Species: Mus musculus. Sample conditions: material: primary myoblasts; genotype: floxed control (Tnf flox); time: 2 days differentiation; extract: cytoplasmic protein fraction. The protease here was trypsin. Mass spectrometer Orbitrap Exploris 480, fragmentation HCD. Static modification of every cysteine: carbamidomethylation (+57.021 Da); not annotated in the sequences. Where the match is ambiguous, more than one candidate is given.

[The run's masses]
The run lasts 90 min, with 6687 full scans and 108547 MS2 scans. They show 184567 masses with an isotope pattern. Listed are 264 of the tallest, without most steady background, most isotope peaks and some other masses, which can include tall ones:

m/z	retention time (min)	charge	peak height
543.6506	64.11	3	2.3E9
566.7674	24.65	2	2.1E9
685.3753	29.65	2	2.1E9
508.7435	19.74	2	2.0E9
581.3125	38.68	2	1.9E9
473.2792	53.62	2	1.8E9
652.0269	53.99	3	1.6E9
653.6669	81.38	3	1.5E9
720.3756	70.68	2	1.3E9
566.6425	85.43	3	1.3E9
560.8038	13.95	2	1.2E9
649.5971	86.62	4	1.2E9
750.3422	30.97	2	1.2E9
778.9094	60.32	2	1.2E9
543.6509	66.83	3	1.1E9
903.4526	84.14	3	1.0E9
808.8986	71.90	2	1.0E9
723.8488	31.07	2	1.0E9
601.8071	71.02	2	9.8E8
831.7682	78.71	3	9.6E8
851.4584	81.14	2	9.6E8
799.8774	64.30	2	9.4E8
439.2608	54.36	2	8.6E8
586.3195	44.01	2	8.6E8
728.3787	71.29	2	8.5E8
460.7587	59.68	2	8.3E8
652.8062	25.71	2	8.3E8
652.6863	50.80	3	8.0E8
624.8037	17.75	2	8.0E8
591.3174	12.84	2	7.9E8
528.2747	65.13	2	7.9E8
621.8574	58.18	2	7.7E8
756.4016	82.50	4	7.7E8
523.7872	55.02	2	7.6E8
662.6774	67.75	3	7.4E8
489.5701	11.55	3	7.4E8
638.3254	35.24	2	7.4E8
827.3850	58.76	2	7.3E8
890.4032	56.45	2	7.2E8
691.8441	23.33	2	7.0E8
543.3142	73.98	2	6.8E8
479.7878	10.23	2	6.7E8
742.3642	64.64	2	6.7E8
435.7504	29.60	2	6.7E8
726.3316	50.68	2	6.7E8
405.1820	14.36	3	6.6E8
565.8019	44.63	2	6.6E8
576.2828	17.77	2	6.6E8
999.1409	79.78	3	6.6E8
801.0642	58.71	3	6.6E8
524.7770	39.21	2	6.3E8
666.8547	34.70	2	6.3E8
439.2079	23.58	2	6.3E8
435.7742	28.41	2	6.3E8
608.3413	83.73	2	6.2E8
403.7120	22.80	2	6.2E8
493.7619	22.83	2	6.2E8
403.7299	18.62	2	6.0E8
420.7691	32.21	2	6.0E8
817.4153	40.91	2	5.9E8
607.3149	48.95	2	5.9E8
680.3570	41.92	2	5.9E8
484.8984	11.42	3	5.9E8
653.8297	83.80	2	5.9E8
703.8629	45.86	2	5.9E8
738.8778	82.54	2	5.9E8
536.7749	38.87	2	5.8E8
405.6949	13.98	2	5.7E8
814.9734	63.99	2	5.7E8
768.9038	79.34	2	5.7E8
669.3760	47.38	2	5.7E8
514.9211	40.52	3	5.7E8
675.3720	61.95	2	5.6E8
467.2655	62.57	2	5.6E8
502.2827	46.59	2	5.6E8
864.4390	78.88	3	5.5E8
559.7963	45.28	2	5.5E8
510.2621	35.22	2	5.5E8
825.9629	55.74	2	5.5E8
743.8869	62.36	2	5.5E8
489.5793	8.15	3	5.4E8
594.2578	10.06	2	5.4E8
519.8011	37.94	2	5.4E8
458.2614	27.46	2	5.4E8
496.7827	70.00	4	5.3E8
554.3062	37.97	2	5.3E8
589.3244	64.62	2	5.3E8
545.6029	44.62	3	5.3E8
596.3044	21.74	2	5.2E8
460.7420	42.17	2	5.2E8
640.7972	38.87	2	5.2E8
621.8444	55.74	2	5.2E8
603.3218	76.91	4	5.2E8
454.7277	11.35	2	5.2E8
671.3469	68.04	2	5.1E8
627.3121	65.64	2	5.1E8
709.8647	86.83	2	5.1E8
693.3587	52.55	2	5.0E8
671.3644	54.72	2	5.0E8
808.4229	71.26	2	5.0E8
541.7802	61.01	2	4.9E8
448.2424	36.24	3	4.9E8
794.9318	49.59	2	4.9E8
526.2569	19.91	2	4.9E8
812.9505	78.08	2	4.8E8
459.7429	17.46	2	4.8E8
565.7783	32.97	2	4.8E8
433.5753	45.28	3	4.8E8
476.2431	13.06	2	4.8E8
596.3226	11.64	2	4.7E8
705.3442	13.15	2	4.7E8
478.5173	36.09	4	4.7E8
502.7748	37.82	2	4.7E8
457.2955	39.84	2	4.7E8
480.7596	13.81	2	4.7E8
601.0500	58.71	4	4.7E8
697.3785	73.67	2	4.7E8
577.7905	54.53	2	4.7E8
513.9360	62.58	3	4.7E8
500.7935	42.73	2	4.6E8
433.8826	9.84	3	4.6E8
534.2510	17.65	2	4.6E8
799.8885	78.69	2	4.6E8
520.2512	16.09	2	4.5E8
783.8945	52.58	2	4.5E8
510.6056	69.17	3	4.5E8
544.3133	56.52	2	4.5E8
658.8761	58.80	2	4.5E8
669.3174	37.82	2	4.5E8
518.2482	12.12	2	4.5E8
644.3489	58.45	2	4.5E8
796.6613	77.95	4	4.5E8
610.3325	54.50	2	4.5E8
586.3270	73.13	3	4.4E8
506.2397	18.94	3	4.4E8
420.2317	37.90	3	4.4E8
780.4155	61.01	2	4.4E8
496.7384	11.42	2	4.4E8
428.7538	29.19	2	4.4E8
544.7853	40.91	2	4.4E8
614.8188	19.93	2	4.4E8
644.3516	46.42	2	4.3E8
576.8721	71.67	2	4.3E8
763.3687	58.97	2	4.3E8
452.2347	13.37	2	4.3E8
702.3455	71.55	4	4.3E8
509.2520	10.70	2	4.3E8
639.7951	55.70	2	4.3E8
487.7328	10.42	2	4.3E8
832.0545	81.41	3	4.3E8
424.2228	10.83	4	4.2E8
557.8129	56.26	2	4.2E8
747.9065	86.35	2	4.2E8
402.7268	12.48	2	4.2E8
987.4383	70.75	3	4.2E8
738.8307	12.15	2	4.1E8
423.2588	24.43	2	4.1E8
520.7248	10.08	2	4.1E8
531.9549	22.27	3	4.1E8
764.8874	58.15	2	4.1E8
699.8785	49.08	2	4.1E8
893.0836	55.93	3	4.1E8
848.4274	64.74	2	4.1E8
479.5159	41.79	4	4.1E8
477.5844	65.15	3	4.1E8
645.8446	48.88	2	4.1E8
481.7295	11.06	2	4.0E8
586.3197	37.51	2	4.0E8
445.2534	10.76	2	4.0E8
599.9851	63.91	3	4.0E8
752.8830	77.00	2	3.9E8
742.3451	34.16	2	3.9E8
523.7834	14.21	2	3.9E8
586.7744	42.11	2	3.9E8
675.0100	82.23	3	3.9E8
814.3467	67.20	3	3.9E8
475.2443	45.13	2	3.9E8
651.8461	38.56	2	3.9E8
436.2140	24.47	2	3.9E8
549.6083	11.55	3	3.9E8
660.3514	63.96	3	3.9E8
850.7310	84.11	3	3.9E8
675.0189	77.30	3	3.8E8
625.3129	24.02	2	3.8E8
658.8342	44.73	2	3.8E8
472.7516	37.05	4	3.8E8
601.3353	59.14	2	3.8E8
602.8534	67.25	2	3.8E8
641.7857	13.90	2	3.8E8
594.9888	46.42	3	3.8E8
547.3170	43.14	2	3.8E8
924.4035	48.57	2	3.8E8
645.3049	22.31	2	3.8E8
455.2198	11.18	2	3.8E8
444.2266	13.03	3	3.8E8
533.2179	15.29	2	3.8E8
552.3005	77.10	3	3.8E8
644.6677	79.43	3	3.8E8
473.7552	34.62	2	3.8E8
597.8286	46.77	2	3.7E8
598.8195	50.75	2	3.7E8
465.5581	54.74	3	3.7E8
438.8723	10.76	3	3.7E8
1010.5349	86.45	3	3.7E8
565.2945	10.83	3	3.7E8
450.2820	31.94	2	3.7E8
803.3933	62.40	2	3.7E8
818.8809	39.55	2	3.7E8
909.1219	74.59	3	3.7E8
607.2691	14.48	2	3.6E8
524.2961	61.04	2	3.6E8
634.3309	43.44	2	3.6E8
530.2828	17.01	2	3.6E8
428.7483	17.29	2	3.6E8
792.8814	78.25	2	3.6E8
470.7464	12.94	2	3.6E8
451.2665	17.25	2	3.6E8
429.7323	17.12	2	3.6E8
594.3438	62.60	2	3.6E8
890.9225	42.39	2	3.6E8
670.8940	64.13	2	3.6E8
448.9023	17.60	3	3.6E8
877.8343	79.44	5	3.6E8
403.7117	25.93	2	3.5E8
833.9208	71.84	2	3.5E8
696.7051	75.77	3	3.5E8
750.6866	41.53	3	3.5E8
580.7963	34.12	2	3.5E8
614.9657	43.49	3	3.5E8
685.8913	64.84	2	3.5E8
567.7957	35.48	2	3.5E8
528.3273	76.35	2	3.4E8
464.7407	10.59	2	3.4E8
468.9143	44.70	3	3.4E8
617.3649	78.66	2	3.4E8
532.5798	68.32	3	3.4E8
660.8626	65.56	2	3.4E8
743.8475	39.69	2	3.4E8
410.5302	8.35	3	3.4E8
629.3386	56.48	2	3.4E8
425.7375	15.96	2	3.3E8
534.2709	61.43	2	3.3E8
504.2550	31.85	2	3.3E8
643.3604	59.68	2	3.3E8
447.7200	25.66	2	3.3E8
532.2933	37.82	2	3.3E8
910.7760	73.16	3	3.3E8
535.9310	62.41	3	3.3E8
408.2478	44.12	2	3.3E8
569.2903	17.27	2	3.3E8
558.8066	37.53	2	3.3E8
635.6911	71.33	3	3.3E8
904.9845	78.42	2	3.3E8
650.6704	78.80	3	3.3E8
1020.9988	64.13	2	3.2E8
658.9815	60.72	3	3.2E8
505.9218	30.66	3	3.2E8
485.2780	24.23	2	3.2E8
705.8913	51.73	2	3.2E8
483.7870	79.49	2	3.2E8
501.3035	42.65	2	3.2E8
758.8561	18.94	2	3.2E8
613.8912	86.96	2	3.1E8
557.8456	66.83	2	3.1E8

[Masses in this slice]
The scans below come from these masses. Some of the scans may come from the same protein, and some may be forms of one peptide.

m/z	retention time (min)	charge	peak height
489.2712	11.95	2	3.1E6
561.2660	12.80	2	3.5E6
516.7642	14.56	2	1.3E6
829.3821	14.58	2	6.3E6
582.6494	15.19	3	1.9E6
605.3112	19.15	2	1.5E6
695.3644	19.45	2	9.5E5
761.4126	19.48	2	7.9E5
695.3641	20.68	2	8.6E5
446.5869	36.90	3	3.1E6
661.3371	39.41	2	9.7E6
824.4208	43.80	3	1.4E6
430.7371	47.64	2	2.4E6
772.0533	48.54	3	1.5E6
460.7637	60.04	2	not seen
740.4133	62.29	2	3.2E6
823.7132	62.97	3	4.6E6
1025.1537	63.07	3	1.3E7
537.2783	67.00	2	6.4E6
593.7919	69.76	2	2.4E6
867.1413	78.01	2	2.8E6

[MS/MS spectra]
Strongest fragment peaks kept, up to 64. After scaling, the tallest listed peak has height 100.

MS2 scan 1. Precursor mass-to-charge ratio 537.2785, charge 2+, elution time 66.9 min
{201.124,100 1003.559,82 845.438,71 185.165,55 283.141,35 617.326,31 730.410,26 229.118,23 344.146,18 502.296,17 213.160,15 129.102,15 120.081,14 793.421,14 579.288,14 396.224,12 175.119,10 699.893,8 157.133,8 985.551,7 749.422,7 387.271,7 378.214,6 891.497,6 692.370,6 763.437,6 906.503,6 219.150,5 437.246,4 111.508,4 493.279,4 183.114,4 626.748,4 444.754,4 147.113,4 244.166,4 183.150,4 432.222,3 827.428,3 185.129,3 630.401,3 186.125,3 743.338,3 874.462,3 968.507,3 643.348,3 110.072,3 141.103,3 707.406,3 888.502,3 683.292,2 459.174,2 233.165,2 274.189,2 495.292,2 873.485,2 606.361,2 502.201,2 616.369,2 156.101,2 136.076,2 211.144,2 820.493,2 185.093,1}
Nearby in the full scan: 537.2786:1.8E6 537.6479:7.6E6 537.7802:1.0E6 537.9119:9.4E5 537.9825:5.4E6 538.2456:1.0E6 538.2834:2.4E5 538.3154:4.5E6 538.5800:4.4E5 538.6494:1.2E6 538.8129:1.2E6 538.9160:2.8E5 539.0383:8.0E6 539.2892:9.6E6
Peak annotations: y1 +R (175.119) | y2 +V (274.189) | y3 +I (387.271) | y4 +D (502.296) | y5 +D (617.326) | y6 +L (730.410) | y7 +D (845.438) | b2 +DL (229.118) | b3 +D (344.146) | y7-H2O (827.428) | a2 (201.124) | internal IV-CO (185.165) | internal IV (213.160) | internal DLDD (459.174)
Ranked matches:
1) DLDLDDIVR (prob. 0.99)
Source protein: Atrial natriuretic peptide receptor 3 (Npr3, P70180)

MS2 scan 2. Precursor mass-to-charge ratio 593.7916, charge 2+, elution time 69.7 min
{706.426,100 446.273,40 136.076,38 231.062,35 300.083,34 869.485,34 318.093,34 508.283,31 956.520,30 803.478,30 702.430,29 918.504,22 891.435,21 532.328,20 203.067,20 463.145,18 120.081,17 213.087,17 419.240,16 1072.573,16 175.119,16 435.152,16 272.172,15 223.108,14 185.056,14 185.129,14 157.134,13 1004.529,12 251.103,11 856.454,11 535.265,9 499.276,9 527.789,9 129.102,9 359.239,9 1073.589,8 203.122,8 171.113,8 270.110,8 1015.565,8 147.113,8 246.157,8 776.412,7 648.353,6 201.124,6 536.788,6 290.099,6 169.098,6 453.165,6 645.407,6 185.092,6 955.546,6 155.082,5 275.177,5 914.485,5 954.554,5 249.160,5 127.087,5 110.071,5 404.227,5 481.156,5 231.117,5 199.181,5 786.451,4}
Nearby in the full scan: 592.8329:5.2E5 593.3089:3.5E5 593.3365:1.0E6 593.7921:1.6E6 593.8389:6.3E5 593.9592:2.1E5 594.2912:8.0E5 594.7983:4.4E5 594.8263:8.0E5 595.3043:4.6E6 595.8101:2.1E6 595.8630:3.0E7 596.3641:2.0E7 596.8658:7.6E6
Peak annotations: y1 +R (175.119) | y2 +A (246.157) | y3 +L (359.239) | y4 +S (446.273) | y6 +LF (706.426) | y7 +Y (869.485) | y8 +S (956.520) | b2 +DD (231.062) | b3 +S (318.093) | b4 +Y (481.156) | b3-H2O (300.083) | b4-H2O (463.145) | a2 (203.067) | a3 (290.099) | internal LA-CO (157.134) | internal LA (185.129) | internal SL (201.124) | internal SY-CO (223.108) | internal SY (251.103) | imm(F) (120.081) | imm(Y) (136.076)
Ranked matches:
1) DDSYLFSLAR (prob. 0.99)
Source protein: Atrial natriuretic peptide receptor 3 (Npr3, P70180)

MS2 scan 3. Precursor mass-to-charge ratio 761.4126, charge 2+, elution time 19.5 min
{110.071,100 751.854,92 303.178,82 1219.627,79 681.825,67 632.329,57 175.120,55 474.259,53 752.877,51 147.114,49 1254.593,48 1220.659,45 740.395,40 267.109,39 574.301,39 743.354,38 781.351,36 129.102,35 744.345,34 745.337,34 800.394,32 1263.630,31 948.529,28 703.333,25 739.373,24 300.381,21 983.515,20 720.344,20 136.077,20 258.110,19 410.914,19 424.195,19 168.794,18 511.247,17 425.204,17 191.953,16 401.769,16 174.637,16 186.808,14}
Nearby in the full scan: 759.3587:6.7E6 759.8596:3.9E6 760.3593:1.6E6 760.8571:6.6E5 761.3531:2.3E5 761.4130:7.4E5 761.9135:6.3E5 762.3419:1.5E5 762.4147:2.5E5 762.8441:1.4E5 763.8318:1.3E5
Peak annotations: y1 +R (175.120) | y2 +Q (303.178) | y5 +AAE (574.301) | y6 +E (703.333) | y7 +P (800.394) | b9 (948.529) | b12 +AAE (1219.627) | y11-NH3 (1263.630) | y11-NH3++ (632.329)
Ranked matches:
1) AGLPVQRPEAAEQR (prob. 0.90)
Source protein: Solute carrier family 38 member 10 (Slc38a10, Q5I012)

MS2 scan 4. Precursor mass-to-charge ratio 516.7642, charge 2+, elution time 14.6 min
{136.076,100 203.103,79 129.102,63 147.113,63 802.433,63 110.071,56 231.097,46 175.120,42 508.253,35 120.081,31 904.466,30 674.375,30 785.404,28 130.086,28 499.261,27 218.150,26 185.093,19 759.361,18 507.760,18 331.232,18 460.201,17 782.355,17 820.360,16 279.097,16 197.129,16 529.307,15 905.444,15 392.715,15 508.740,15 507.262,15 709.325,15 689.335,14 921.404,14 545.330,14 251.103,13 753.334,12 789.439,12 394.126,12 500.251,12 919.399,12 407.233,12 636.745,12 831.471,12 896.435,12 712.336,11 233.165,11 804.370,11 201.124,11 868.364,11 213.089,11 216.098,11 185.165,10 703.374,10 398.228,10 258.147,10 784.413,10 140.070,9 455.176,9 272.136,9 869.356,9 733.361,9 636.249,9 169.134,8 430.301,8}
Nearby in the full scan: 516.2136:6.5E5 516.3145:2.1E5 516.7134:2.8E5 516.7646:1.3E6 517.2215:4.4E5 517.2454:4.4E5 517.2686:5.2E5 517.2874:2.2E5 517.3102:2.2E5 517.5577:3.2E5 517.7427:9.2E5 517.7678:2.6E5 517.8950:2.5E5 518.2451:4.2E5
Peak annotations: y1 +K (147.113) | y2 +A (218.150) | y3 +L (331.232) | y4 +V (430.301) | y5 +D (545.330) | y6 +E (674.375) | y7 +Q (802.433) | b2 +TE (231.097) | y1-H2O (129.102) | y1-NH3 (130.086) | y2-NH3 (201.124) | y7-H2O (784.413) | y7-NH3 (785.404) | y7-H2O++ (392.715) | b2-H2O (213.089) | a2 (203.103) | precursor-H2O++ (507.760) | precursor-NH3++ (508.253)
Ranked matches:
1) TEQEDVLAK (prob. 0.99)
Source protein: 3',5'-cyclic-AMP phosphodiesterase 4D (Pde4d, Q01063)

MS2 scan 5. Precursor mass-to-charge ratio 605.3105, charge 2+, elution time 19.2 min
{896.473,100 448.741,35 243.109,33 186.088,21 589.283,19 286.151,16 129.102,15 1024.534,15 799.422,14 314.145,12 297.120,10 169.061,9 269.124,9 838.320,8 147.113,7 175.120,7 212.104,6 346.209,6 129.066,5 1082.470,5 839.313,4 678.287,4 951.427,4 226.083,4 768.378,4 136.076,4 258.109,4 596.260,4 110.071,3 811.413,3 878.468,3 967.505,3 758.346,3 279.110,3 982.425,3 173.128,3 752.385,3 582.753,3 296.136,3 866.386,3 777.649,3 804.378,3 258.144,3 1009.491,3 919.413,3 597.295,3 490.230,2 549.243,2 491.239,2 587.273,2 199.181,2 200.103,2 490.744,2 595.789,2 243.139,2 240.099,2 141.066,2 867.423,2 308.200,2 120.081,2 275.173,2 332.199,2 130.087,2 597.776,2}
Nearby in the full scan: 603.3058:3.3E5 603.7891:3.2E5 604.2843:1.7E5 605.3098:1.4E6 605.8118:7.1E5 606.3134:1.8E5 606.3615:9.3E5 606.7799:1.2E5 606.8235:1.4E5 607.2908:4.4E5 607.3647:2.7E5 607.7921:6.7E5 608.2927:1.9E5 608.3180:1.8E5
Peak annotations: y1 +K (147.113) | y5 (589.283) | y7 +PL (799.422) | y8 +P (896.473) | y8++ (448.741) | y9 +A (967.505) | y10 +G (1024.534) | b2 +GQ (186.088) | b3 +G (243.109) | b4 +A (314.145) | y1-H2O (129.102) | y1-NH3 (130.087) | y2-H2O (258.144) | y8-H2O (878.468) | b2-NH3 (169.061) | b3-NH3 (226.083) | b4-H2O (296.136) | b4-NH3 (297.120) | a4 (286.151) | internal GA (129.066)
Ranked matches:
1) GQGAPPLPESEK (prob. 0.99)
Source protein: Solute carrier family 38 member 10 (Slc38a10, Q5I012)

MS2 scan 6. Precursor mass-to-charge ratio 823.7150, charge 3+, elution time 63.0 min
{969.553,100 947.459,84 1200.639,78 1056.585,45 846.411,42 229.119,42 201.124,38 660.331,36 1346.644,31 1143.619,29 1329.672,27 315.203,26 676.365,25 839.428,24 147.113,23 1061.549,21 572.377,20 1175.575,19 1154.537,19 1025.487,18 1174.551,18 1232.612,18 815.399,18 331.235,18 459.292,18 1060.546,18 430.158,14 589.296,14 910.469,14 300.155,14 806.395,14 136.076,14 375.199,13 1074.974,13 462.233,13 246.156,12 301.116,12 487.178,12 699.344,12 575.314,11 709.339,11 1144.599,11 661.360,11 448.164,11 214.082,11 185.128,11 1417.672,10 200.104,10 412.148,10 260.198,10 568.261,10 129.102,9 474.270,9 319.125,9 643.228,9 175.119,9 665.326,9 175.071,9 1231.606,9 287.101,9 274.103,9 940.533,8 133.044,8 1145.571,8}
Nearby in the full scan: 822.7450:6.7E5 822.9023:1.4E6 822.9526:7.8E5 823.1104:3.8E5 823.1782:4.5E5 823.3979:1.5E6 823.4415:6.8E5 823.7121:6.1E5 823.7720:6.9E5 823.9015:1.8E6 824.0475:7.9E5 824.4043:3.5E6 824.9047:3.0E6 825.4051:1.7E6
Peak annotations: y1 +R (175.119) | y4 +TEG (462.233) | y5 +L (575.314) | y6 +T (676.365) | y7 +Y (839.428) | y8 +A (910.469) | y9 +D (1025.487) | y10 +E (1154.537) | b2 +AL (185.128) | imm(C(cam)) (133.044) | imm(Y) (136.076)
Ranked matches:
1) ALSNPTAQAECTAEDAYTLTEGR (prob. 0.90)
Source protein: NAD-dependent malic enzyme, mitochondrial (Me2, Q99KE1)

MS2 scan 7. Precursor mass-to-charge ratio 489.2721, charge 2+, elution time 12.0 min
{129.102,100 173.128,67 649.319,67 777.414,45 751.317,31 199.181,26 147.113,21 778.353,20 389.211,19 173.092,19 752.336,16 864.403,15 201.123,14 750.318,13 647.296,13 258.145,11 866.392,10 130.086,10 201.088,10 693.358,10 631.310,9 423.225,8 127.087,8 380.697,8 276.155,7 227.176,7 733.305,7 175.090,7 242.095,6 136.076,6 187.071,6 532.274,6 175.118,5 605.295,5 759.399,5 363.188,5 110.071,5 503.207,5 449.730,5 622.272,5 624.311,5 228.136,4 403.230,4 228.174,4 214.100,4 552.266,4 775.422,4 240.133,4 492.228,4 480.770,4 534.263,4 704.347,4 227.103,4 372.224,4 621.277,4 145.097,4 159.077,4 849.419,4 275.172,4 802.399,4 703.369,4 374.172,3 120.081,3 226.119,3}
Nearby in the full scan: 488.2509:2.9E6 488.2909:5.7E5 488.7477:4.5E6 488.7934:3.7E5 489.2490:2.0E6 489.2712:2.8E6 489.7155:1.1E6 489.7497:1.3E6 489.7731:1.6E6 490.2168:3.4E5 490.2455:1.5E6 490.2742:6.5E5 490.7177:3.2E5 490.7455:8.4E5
Peak annotations: y1 +K (147.113) | y2 +E (276.155) | y3 +F (423.225) | y4 +E (552.266) | y5 +P (649.319) | y6 +K (777.414) | y6++ (389.211) | b2 +TV (201.123) | y1-H2O (129.102) | y1-NH3 (130.086) | y2-H2O (258.145) | y5-H2O (631.310) | y6-H2O (759.399) | y6-NH3++ (380.697) | a2 (173.128) | internal PE (227.103) | internal PEF (374.172) | imm(F) (120.081)
Ranked matches:
1) TVKPEFEK (prob. 0.99)
Source protein: Atrial natriuretic peptide receptor 3 (Npr3, P70180)

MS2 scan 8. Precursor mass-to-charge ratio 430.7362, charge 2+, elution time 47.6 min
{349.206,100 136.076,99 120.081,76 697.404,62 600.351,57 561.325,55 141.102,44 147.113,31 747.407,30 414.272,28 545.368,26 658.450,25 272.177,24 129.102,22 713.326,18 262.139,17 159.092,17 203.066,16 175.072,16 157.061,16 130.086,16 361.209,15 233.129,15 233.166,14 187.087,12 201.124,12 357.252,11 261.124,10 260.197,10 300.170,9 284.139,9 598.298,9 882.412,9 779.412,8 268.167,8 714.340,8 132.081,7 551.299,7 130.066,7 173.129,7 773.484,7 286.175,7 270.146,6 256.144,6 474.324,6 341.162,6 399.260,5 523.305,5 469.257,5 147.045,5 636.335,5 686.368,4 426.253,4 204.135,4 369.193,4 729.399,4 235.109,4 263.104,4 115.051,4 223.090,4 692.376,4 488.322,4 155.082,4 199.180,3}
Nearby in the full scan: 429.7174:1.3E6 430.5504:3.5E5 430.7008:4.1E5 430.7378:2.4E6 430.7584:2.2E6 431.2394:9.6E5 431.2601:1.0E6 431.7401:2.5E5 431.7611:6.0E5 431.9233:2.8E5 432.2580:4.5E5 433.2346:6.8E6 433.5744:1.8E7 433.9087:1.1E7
Peak annotations: y1 +K (147.113) | y2 +L (260.197) | y3 +P (357.252) | y4 +G (414.272) | y5 +W (600.351) | y6 +P (697.404) | y6++ (349.206) | b2 +YP (261.124) | y1-H2O (129.102) | y1-NH3 (130.086) | a2 (233.129) | internal GP (155.082) | internal PW-CO (256.144) | internal GPL (268.167) | internal PW (284.139) | internal PWG (341.162) | internal PWGPL (551.299) | imm(Y) (136.076) | imm(W) (159.092)
Ranked matches:
1) YPWGPLK (prob. 0.99)
Source protein: Atrial natriuretic peptide receptor 3 (Npr3, P70180)

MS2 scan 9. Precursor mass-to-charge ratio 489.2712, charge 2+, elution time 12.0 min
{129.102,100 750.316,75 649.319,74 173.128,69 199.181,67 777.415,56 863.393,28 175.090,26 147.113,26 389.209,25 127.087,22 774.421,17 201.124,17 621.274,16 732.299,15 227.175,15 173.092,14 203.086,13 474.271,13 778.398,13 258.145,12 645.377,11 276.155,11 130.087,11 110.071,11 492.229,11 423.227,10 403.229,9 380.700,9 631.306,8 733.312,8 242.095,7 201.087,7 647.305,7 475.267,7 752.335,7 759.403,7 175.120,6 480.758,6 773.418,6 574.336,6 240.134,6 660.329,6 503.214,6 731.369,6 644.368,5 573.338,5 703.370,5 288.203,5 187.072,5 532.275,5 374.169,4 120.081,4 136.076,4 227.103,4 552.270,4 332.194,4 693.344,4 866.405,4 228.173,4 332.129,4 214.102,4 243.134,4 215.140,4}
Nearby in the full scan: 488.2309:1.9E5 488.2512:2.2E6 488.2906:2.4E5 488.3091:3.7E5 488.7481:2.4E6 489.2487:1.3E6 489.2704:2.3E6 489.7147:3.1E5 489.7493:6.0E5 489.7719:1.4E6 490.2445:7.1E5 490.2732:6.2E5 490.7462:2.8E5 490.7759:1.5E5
The same precursor as scan 7 and at about the same time. Recurring here: that scan's b2, y1, y2, y3, y4, y5, y6 and y6++.
Peak annotations: y1 +K (147.113) | y2 +E (276.155) | y3 +F (423.227) | y4 +E (552.270) | y5 +P (649.319) | y6 +K (777.415) | y6++ (389.209) | b2 +TV (201.124) | y1-H2O (129.102) | y1-NH3 (130.087) | y2-H2O (258.145) | y5-H2O (631.306) | y6-H2O (759.403) | y6-NH3++ (380.700) | a2 (173.128) | precursor-NH3++ (480.758) | internal PEF (374.169) | internal PEFE (503.214) | imm(F) (120.081)
Ranked matches:
1) TVKPEFEK (prob. 0.99)
Source protein: Atrial natriuretic peptide receptor 3 (Npr3, P70180)

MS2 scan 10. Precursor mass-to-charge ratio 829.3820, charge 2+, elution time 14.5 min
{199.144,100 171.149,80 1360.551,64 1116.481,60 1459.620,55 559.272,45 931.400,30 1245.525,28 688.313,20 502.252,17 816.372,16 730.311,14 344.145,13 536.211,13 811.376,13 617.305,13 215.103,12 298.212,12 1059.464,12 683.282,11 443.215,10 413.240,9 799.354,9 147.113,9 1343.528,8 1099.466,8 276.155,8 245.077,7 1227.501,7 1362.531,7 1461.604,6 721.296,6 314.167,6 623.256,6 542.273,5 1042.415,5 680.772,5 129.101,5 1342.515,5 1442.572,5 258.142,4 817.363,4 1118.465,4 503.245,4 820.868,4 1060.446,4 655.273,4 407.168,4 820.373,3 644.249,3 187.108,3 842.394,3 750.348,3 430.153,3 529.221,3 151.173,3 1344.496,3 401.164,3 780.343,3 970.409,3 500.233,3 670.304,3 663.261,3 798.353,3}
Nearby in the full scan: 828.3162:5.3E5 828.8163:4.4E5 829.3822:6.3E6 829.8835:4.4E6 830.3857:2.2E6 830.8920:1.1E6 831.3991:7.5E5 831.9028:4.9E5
Peak annotations: y1 +K (147.113) | y2 +E (276.155) | y4 +PE (502.252) | y5 +G (559.272) | y6 +E (688.313) | y7 +Q (816.372) | y8 +D (931.400) | y9 +Q (1059.464) | y10 +G (1116.481) | y11 +E (1245.525) | y12 +D (1360.551) | y12++ (680.772) | y13 +V (1459.620) | y13++ (730.311) | b2 +VV (199.144) | b3 +V (298.212) | b4 +D (413.240) | b8 (842.394) | y1-H2O (129.101) | y2-H2O (258.142) | y6-H2O (670.304) | y7-NH3 (799.354) | y11-H2O (1227.501) | y12-NH3 (1343.528) | a2 (171.149) | precursor-H2O++ (820.373) | precursor-NH3++ (820.868) | internal VD-CO (187.108) | internal VD (215.103) | internal DE (245.077) | internal VDE (344.145) | internal VDEG (401.164) | internal VVDE (443.215)
Ranked matches:
1) VVVDEGQDQEGPEEK (prob. 0.99)
Source protein: Solute carrier family 38 member 10 (Slc38a10, Q5I012)

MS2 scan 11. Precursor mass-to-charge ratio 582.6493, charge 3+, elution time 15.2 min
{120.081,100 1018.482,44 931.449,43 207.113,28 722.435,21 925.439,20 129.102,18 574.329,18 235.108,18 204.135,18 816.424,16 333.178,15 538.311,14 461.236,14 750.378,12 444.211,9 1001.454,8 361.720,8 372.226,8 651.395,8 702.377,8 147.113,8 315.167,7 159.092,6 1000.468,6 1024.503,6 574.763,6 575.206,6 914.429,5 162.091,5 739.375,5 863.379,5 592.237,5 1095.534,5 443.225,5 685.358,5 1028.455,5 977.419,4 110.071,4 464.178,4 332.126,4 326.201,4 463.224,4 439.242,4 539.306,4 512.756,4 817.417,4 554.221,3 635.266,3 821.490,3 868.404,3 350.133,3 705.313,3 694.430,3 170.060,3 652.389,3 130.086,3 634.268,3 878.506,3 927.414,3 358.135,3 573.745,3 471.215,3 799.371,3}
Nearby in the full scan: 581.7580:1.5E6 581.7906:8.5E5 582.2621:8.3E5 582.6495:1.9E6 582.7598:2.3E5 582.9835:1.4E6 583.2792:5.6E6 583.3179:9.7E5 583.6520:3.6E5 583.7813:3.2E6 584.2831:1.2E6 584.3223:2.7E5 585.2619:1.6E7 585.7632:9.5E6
Peak annotations: y1 +K (147.113) | y3 +PQ (372.226) | y6 +TEH (739.375) | y7 +E (868.404) | y8 +G (925.439) | y8++ (463.224) | y9 +V (1024.503) | y9++ (512.756) | y10 +A (1095.534) | b4 (439.242) | b5 +V (538.311) | b6 +L (651.395) | b6++ (326.201) | b7 +A (722.435) | b7++ (361.720) | b8 +V (821.490) | y1-H2O (129.102) | y1-NH3 (130.086) | imm(H) (110.071)
Ranked matches:
1) RPGQVLAVGETEHPQK (prob. 0.99)
Source protein: Solute carrier family 38 member 10 (Slc38a10, Q5I012)

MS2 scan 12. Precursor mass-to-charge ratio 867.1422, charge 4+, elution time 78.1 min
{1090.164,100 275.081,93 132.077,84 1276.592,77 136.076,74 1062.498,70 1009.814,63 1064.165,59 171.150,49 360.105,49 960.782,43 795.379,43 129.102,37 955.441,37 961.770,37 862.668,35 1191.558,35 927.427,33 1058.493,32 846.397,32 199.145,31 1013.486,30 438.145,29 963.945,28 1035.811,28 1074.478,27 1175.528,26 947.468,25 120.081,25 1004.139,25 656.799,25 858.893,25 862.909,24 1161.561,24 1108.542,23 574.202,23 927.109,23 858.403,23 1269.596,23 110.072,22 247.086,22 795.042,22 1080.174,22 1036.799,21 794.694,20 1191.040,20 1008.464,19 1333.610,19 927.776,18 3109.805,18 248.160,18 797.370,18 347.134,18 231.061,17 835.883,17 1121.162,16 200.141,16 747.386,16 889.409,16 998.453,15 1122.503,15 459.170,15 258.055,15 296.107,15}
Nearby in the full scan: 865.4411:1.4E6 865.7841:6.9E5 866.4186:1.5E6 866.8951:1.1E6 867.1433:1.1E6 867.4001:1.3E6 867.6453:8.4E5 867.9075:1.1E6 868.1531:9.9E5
Peak annotations: y2 +TK (248.160) | y9 (1074.478) | y10 +T (1175.528) | y11++ +H (656.799) | y17++ (1008.464) | y19++ +EV (1122.503) | y20++ +H (1191.040) | y22+++ +GV (846.397) | y23++ +E (1333.610) | y23+++ (889.409) | y24+++ +L (927.109) | y25+++ +T (960.782) | y26+++ +F (1009.814) | y27+++ +Y (1064.165) | b2 +NC (275.081) | b3 +Y (438.145) | b15++ (927.427) | y1-H2O (129.102) | y14-H2O++ (797.370) | b2-NH3 (258.055) | a2 (247.086) | imm(H) (110.072) | imm(F) (120.081) | imm(Y) (136.076)
Ranked matches:
1) NCYFTLEGVHEVFQEEGLHTSAYNFDETK at M+1 (prob. 0.99)
Source protein: Atrial natriuretic peptide receptor 3 (Npr3, P70180)

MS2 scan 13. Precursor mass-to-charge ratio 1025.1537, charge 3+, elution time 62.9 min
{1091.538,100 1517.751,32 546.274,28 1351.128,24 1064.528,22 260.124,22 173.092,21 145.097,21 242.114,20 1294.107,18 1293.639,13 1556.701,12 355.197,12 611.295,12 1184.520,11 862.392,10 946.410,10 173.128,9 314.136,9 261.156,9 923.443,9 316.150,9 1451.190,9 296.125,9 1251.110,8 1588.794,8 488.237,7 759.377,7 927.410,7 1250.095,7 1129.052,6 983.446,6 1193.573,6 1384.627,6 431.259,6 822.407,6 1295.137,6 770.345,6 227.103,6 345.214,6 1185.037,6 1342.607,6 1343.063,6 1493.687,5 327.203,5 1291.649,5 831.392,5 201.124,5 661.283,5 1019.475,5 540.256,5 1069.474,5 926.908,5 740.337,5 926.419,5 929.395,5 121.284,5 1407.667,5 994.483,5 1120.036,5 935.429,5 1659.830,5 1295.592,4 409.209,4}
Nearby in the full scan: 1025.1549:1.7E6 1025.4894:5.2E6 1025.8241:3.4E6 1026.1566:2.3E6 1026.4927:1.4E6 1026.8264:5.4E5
Peak annotations: y2 +NK (261.156) | y4 +AV (431.259) | y7 +FED (822.407) | y8 +T (923.443) | y9 +A (994.483) | y10 +P (1091.538) | y10++ (546.274) | y12 +SI (1291.649) | y14 +PE (1517.751) | y14++ (759.377) | y15 +A (1588.794) | y16 +A (1659.830) | y20++ (1064.528) | y21++ +E (1129.052) | y23++ +NQ (1250.095) | y25++ +DS (1351.128) | y26++ +I (1407.667) | y27++ +S (1451.190) | b2 +TA (173.092) | b3 +S (260.124) | b5 +ID (488.237) | b9 (946.410) | b15 (1556.701) | b18++ +PES (935.429) | y21-H2O++ (1120.036) | y25-NH3++ (1342.607) | b3-H2O (242.114) | b4-H2O (355.197) | b9-NH3 (929.395) | b15-NH3++ (770.345) | b18-H2O++ (926.419) | b18-NH3++ (926.908) | b19-NH3++ (983.446) | a2 (145.097) | precursor-NH3+++ (1019.475) | internal SI-CO (173.128) | internal SI (201.124) | internal EP (227.103) | internal PES-H2O (296.125) | internal PES (314.136) | internal SID (316.150) | internal PYAHA (540.256) | internal PYAHAA (611.295) | internal PATFED (661.283) | b18-NH3++ M+1 (927.410)
Ranked matches:
1) TASIDSNQEPYAHAAPESIPATFEDAVNK (prob. 0.99)
Source protein: NAD-dependent malic enzyme, mitochondrial (Me2, Q99KE1)

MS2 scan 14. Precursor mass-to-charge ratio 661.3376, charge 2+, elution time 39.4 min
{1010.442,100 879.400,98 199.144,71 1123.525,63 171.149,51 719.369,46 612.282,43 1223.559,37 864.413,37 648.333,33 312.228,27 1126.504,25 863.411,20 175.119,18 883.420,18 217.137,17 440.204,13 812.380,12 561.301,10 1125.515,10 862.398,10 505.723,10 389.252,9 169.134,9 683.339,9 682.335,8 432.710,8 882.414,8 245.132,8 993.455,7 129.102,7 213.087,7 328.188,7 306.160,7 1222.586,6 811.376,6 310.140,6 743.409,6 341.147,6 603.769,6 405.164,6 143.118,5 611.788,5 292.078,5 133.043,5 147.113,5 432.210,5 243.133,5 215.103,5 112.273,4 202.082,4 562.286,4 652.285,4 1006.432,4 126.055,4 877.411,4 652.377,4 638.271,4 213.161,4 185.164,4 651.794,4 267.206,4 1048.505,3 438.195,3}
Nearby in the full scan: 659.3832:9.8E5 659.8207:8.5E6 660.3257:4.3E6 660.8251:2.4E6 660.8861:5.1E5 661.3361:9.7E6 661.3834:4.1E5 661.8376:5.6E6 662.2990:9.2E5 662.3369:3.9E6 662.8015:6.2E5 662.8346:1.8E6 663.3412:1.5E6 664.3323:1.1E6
Peak annotations: y1 +R (175.119) | y3 +TI (389.252) | y5 +GD (561.301) | y6 +S (648.333) | y7 +A (719.369) | y8 +C (879.400) | y8++ (440.204) | y9 +M (1010.442) | y9++ (505.723) | y10 +I (1123.525) | y11 +V (1222.586) | b2 +VV (199.144) | b3 +I (312.228) | a2 (171.149) | internal VI-CO (185.164) | internal VI (213.161) | internal IM-CO (217.137) | internal IM (245.132) | internal MC (292.078) | internal IMC (405.164) | imm(C(cam)) (133.043)
Ranked matches:
1) VVIMCASGDTIR (prob. 0.99)
Source protein: Atrial natriuretic peptide receptor 3 (Npr3, P70180)

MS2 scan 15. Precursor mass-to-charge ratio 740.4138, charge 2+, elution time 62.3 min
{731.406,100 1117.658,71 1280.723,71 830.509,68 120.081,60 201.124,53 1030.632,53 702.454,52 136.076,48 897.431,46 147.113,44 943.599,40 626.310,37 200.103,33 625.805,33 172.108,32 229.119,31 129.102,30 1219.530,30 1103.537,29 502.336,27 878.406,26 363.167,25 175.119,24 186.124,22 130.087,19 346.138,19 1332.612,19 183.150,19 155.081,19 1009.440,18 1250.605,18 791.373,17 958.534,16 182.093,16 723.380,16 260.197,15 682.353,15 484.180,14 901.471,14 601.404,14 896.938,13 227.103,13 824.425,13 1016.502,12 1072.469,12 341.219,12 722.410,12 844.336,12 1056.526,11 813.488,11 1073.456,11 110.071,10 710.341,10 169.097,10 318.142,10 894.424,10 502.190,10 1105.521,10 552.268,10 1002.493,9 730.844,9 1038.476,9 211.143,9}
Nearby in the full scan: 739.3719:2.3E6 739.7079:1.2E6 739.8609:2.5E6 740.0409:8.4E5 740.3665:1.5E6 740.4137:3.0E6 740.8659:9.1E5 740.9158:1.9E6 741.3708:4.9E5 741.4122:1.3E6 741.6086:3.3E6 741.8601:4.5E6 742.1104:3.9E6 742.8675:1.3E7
Peak annotations: y1 +R (175.119) | y4 +TLL (502.336) | y5 +V (601.404) | y6 +T (702.454) | y7 +Q (830.509) | y8 +L (943.599) | y9 +S (1030.632) | y10 +S (1117.658) | y11 +Y (1280.723) | b2 +QA (200.103) | b3 +Y (363.167) | y7-NH3 (813.488) | b2-H2O (182.093) | b3-NH3 (346.138) | a2 (172.108) | precursor-H2O++ (731.406) | internal SL (201.124) | imm(Y) (136.076)
Ranked matches:
1) QAYSSLQTVTLLR (prob. 0.99)
Source protein: Atrial natriuretic peptide receptor 3 (Npr3, P70180)

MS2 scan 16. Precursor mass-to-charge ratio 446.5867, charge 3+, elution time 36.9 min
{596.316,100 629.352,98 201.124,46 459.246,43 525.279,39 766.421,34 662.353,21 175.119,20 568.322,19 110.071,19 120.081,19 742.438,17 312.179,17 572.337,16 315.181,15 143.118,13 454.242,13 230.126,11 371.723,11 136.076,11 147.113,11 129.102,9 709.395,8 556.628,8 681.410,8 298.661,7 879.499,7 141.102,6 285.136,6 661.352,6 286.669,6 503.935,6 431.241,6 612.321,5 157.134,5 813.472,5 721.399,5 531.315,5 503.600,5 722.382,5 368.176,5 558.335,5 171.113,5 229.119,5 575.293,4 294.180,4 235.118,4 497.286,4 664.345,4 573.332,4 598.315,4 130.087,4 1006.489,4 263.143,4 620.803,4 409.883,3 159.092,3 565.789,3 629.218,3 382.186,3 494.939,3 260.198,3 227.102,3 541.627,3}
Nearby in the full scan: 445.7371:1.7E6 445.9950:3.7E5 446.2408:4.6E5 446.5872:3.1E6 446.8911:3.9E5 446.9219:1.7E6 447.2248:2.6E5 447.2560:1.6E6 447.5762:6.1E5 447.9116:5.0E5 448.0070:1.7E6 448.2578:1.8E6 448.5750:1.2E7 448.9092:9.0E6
Peak annotations: y1 +R (175.119) | y2 +H (312.179) | y3 +F (459.246) | y3++ (230.126) | y4 +L (572.337) | y4++ (286.669) | y5 +G (629.352) | y5++ (315.181) | y6 +L (742.438) | y6++ (371.723) | y7 +A (813.472) | b4 (454.242) | b5 +A (525.279) | b5++ (263.143) | b6 +A (596.316) | b6++ (298.661) | b7 +L (709.395) | b8 +G (766.421) | b9 +L (879.499) | y5-NH3 (612.321) | a5 (497.286) | a6 (568.322) | internal LG-CO (143.118) | internal LG (171.113) | internal PE (227.102) | internal FH (285.136) | imm(H) (110.071) | imm(F) (120.081)
Ranked matches:
1) RPEAAALGLFHR (prob. 0.99)
Source protein: Mitochondrial potassium channel (Ccdc51, Q3URS9)

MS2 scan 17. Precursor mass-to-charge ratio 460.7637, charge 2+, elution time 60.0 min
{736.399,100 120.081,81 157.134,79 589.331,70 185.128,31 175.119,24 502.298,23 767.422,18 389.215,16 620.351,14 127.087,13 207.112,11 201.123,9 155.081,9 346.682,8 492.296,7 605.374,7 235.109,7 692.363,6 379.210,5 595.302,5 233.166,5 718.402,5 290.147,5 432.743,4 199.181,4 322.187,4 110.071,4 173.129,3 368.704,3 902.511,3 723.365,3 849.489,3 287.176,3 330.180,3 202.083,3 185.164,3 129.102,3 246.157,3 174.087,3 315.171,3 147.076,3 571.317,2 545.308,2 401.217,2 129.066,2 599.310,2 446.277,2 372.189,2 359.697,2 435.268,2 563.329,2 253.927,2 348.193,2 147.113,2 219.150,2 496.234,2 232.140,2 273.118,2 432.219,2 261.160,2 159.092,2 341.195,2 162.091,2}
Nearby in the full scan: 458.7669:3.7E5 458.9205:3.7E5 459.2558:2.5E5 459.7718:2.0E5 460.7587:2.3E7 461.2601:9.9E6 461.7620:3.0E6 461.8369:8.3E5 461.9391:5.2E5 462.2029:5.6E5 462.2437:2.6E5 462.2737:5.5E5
Peak annotations: y1 +R (175.119) | y2 +D (290.147) | y3 +V (389.215) | y4 +L (502.298) | y5 +S (589.331) | y6 +F (736.399) | y6++ (368.704) | y7 +L (849.489) | b2 +AL (185.128) | y2-NH3 (273.118) | y3-NH3 (372.189) | y5-H2O (571.317) | y6-H2O++ (359.697) | b4-H2O (401.217) | a2 (157.134) | internal SL-CO (173.129) | internal SL (201.123) | internal FS-CO (207.112) | internal LF-CO (233.166) | internal FS (235.109) | internal LF (261.160) | internal LFS-H2O (330.180) | internal LFS (348.193) | imm(F) (120.081)
Ranked matches:
1) ALFSLVDR (prob. 0.99)
Source protein: Atrial natriuretic peptide receptor 3 (Npr3, P70180)

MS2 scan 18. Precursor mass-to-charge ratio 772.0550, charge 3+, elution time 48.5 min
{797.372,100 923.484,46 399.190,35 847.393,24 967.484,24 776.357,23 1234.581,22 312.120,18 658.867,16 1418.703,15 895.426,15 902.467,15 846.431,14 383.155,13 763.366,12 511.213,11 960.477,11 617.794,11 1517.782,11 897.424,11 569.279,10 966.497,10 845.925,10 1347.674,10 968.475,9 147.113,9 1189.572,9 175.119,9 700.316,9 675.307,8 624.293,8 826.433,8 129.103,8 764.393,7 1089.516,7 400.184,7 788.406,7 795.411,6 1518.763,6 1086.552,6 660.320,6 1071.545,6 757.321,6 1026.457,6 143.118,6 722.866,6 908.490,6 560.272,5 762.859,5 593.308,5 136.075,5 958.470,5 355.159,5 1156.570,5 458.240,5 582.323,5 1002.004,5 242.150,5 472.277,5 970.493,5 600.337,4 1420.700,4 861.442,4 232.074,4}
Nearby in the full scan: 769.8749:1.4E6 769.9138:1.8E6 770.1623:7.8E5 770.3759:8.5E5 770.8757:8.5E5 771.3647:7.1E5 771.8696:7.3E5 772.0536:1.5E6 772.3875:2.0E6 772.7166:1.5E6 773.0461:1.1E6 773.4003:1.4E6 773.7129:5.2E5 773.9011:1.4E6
Peak annotations: y1 +R (175.119) | y5 (569.279) | y6 +M (700.316) | y7 +P (797.372) | y7++ (399.190) | y9 +AV (967.484) | y15++ (788.406) | y16++ +D (845.925) | y17++ +L (902.467) | y18++ +Q (966.497) | b3 +[Gln->pyro-Glu]-QEA (312.120) | b4 +A (383.155) | b5 +Q (511.213) | b6 +L (624.293) | b8 +DR (895.426) | b12 (1234.581) | b12++ (617.794) | b13 +I (1347.674) | b14 +A (1418.703) | b15 +V (1517.782) | a4 (355.159) | internal QL (242.150) | internal EAAQ (400.184) | y16++ M+1 (846.431)
Ranked matches:
1) [Gln->pyro-Glu]-QEAAQLDRPGQGIAVPMGEAHR (prob. 0.99)
Source protein: Solute carrier family 38 member 10 (Slc38a10, Q5I012)

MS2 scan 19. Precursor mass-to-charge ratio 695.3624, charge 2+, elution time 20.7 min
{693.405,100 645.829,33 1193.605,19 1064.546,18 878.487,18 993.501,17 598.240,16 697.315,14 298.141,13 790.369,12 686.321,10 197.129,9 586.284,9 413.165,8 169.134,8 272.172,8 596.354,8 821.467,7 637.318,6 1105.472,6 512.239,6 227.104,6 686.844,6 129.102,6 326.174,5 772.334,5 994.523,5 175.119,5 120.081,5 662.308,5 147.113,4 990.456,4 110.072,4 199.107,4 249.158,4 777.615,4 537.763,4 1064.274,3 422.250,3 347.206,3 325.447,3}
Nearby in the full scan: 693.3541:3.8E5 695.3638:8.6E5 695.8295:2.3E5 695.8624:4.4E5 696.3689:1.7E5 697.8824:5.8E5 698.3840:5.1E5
Peak annotations: y1 +R (175.119) | y2 +P (272.172) | y5 +PVQ (596.354) | y6 +P (693.405) | y6++ (347.206) | y7 +Q (821.467) | y8 +G (878.487) | y9 +N[Deamidated] (993.501) | y10 +A (1064.546) | y11 +E (1193.605) | y12++ +P (645.829) | b2 +VP (197.129) | b3 +E (326.174) | b5 +AN[Deamidated] (512.239) | b7 +GQ (697.315) | y12-NH3++ (637.318) | a2 (169.134) | precursor-NH3++ (686.844) | internal PE-CO (199.107) | internal PE (227.104) | internal PEA (298.141) | internal PEAN[Deamidated] (413.165)
Ranked matches:
1) VPEAN[Deamidated]GQPPVQPR (prob. 0.99)
Source protein: Solute carrier family 38 member 10 (Slc38a10, Q5I012)

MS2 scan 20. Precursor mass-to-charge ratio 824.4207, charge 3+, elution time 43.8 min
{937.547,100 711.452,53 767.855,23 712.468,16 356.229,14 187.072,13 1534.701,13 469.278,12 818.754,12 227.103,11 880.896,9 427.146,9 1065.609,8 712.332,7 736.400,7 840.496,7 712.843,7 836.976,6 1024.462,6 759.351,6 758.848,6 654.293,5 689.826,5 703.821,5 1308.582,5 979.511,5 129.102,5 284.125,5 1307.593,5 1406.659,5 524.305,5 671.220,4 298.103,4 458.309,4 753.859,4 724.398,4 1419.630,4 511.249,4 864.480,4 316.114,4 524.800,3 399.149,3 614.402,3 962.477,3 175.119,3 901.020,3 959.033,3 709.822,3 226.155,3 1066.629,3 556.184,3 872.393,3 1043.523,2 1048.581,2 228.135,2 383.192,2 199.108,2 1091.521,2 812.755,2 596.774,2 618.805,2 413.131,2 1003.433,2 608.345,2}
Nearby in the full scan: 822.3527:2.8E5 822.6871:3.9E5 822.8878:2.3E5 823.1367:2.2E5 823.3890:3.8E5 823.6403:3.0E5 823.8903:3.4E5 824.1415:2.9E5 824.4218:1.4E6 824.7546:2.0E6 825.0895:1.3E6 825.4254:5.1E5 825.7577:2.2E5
Peak annotations: y1 +R (175.119) | y4 +AVL (458.309) | y6 +GV (614.402) | y7 +P (711.452) | y7++ (356.229) | y8 +E (840.496) | y9 +P (937.547) | y9++ (469.278) | y10 +Q (1065.609) | y14++ (724.398) | y16++ +PK (836.976) | y17++ +K (901.020) | b3 +[Gln->pyro-Glu]-QEG (298.103) | b4 +E (427.146) | b5 +E (556.184) | b6 +D (671.220) | b9 +KPK (1024.462) | b11++ +PA (596.774) | b12 +D (1307.593) | b12++ (654.293) | b13 +V (1406.659) | b13++ (703.821) | b14 +Q (1534.701) | b14++ (767.855) | b16++ +PE (880.896) | y10-NH3 (1048.581) | y10-H2O++ (524.305) | y10-NH3++ (524.800) | b14-H2O++ (758.848) | b14-NH3++ (759.351) | b16-NH3++ (872.393) | a4 (399.149) | precursor-NH3+++ (818.754) | internal EG (187.072) | internal PE-CO (199.108) | internal KP (226.155) | internal PE (227.103) | internal VQ (228.135) | internal PAD (284.125) | internal EGE (316.114) | internal PADV (383.192) | internal PADVQ (511.249) | internal PKPADV (608.345)
Ranked matches:
1) [Gln->pyro-Glu]-QEGEEDKPKPADVQPEPGVAVLR (prob. 0.99)
Source protein: Solute carrier family 38 member 10 (Slc38a10, Q5I012)

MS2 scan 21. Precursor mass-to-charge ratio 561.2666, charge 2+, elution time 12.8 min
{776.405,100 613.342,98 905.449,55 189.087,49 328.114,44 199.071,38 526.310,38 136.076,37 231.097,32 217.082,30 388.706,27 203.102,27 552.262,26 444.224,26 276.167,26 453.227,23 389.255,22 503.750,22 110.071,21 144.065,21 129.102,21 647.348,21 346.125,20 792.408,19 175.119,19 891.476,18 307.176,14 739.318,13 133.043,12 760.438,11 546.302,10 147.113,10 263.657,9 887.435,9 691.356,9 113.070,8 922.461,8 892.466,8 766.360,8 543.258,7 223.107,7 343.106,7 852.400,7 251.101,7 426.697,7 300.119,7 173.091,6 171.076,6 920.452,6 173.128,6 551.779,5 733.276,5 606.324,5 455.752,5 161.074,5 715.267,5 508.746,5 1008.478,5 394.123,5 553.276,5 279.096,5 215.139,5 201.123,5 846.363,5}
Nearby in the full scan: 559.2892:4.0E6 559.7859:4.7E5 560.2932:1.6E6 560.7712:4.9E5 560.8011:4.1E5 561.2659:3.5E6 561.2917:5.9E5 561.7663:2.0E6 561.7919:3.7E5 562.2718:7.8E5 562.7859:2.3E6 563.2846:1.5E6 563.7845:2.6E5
Peak annotations: y1 +R (175.119) | y2 +T (276.167) | y3 +L (389.255) | y4 +H (526.310) | y4++ (263.657) | y5 +S (613.342) | y5++ (307.176) | y6 +Y (776.405) | y6++ (388.706) | y7 +E (905.449) | y7++ (453.227) | y8++ +T (503.750) | b2 +DT (217.082) | b3 +E (346.125) | b6 +YSH (733.276) | b7 +L (846.363) | y7-H2O (887.435) | y7-H2O++ (444.224) | b2-H2O (199.071) | b3-H2O (328.114) | b6-H2O (715.267) | a2 (189.087) | precursor-H2O++ (552.262) | internal TE-CO (203.102) | internal LT (215.139) | internal YS-CO (223.107) | internal TE (231.097) | internal YS (251.101) | imm(H) (110.071) | imm(Y) (136.076)
Ranked matches:
1) DTEYSHLTR (prob. 0.99)
Source protein: Atrial natriuretic peptide receptor 3 (Npr3, P70180)

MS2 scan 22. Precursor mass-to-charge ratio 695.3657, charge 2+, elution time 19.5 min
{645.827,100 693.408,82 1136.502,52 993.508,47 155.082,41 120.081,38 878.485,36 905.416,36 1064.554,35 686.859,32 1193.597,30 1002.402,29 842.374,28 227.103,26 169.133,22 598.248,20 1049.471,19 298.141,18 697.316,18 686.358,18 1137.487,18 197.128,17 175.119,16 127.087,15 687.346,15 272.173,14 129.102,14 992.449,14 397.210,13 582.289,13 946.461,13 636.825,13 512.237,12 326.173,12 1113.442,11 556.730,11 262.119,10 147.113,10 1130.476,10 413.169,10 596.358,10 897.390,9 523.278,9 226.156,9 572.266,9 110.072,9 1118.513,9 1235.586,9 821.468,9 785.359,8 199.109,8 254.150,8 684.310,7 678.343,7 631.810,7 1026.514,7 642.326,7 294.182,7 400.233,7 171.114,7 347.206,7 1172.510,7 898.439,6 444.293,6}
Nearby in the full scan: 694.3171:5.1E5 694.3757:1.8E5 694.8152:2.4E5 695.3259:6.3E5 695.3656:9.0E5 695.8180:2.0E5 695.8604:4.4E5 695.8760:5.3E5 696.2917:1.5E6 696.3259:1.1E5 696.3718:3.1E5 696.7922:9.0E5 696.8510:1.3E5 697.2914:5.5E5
The same precursor as scan 19. The peaks in common include scan 19's y6, y6++, y7, y8, y9, y10, y11 and y12++.
Peak annotations: y1 +R (175.119) | y2 +P (272.173) | y3 +Q (400.233) | y5 +PV (596.358) | y6 +P (693.408) | y6++ (347.206) | y7 +Q (821.468) | y8 +G (878.485) | y9 +N[Deamidated] (993.508) | y10 +A (1064.554) | y11 +E (1193.597) | y12++ +P (645.827) | b2 +VP (197.128) | b3 +E (326.173) | b4 +A (397.210) | b5 +N[Deamidated] (512.237) | b7 +GQ (697.316) | y12-H2O++ (636.825) | a2 (169.133) | precursor-H2O++ (686.358) | internal PE-CO (199.109) | internal PE (227.103) | internal PPV (294.182) | internal PEA (298.141) | internal PEAN[Deamidated] (413.169) | internal PEAN[Deamidated]GQ (598.248)
Ranked matches:
1) VPEAN[Deamidated]GQPPVQPR (prob. 0.90)
Source protein: Solute carrier family 38 member 10 (Slc38a10, Q5I012)

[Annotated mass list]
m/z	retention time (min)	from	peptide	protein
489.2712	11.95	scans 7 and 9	TVKPEFEK	Npr3
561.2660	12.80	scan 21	DTEYSHLTR	Npr3
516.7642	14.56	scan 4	TEQEDVLAK	Pde4d
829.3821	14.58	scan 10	VVVDEGQDQEGPEEK	Slc38a10
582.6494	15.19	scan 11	RPGQVLAVGETEHPQK	Slc38a10
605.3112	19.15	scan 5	GQGAPPLPESEK	Slc38a10
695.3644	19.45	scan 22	VPEAN[Deamidated]GQPPVQPR	Slc38a10
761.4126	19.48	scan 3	AGLPVQRPEAAEQR	Slc38a10
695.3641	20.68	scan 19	VPEAN[Deamidated]GQPPVQPR	Slc38a10
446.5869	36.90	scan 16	RPEAAALGLFHR	Ccdc51
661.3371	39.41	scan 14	VVIMCASGDTIR	Npr3
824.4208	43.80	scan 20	[Gln->pyro-Glu]-QEGEEDKPKPADVQPEPGVAVLR	Slc38a10
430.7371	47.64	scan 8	YPWGPLK	Npr3
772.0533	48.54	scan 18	[Gln->pyro-Glu]-QEAAQLDRPGQGIAVPMGEAHR	Slc38a10
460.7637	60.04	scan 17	ALFSLVDR	Npr3
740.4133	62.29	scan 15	QAYSSLQTVTLLR	Npr3
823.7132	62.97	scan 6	ALSNPTAQAECTAEDAYTLTEGR	Me2
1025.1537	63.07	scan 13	TASIDSNQEPYAHAAPESIPATFEDAVNK	Me2
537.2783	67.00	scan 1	DLDLDDIVR	Npr3
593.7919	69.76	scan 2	DDSYLFSLAR	Npr3
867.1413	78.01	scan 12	NCYFTLEGVHEVFQEEGLHTSAYNFDETK at M+1	Npr3

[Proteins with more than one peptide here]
- Scans 1, 2, 7, 8, 9, 12, 14, 15, 17 and 21: 9 peptides of Atrial natriuretic peptide receptor 3 (Npr3, P70180). These scans cover residues 57-66, 107-114, 163-171, 207-244, 252-263, 309-329 and 445-451 of its 536 residues.
- Scans 3, 5, 10, 11, 18, 19, 20 and 22: 7 peptides of Solute carrier family 38 member 10 (Slc38a10, Q5I012). These scans cover residues 475-496, 506-520, 536-547, 560-588, 646-659 and 735-757 of its 1090 residues.
- Scans 6 and 13: 2 peptides of NAD-dependent malic enzyme, mitochondrial (Me2, Q99KE1). These scans cover residues 355-383 and 418-440 of its 589 residues.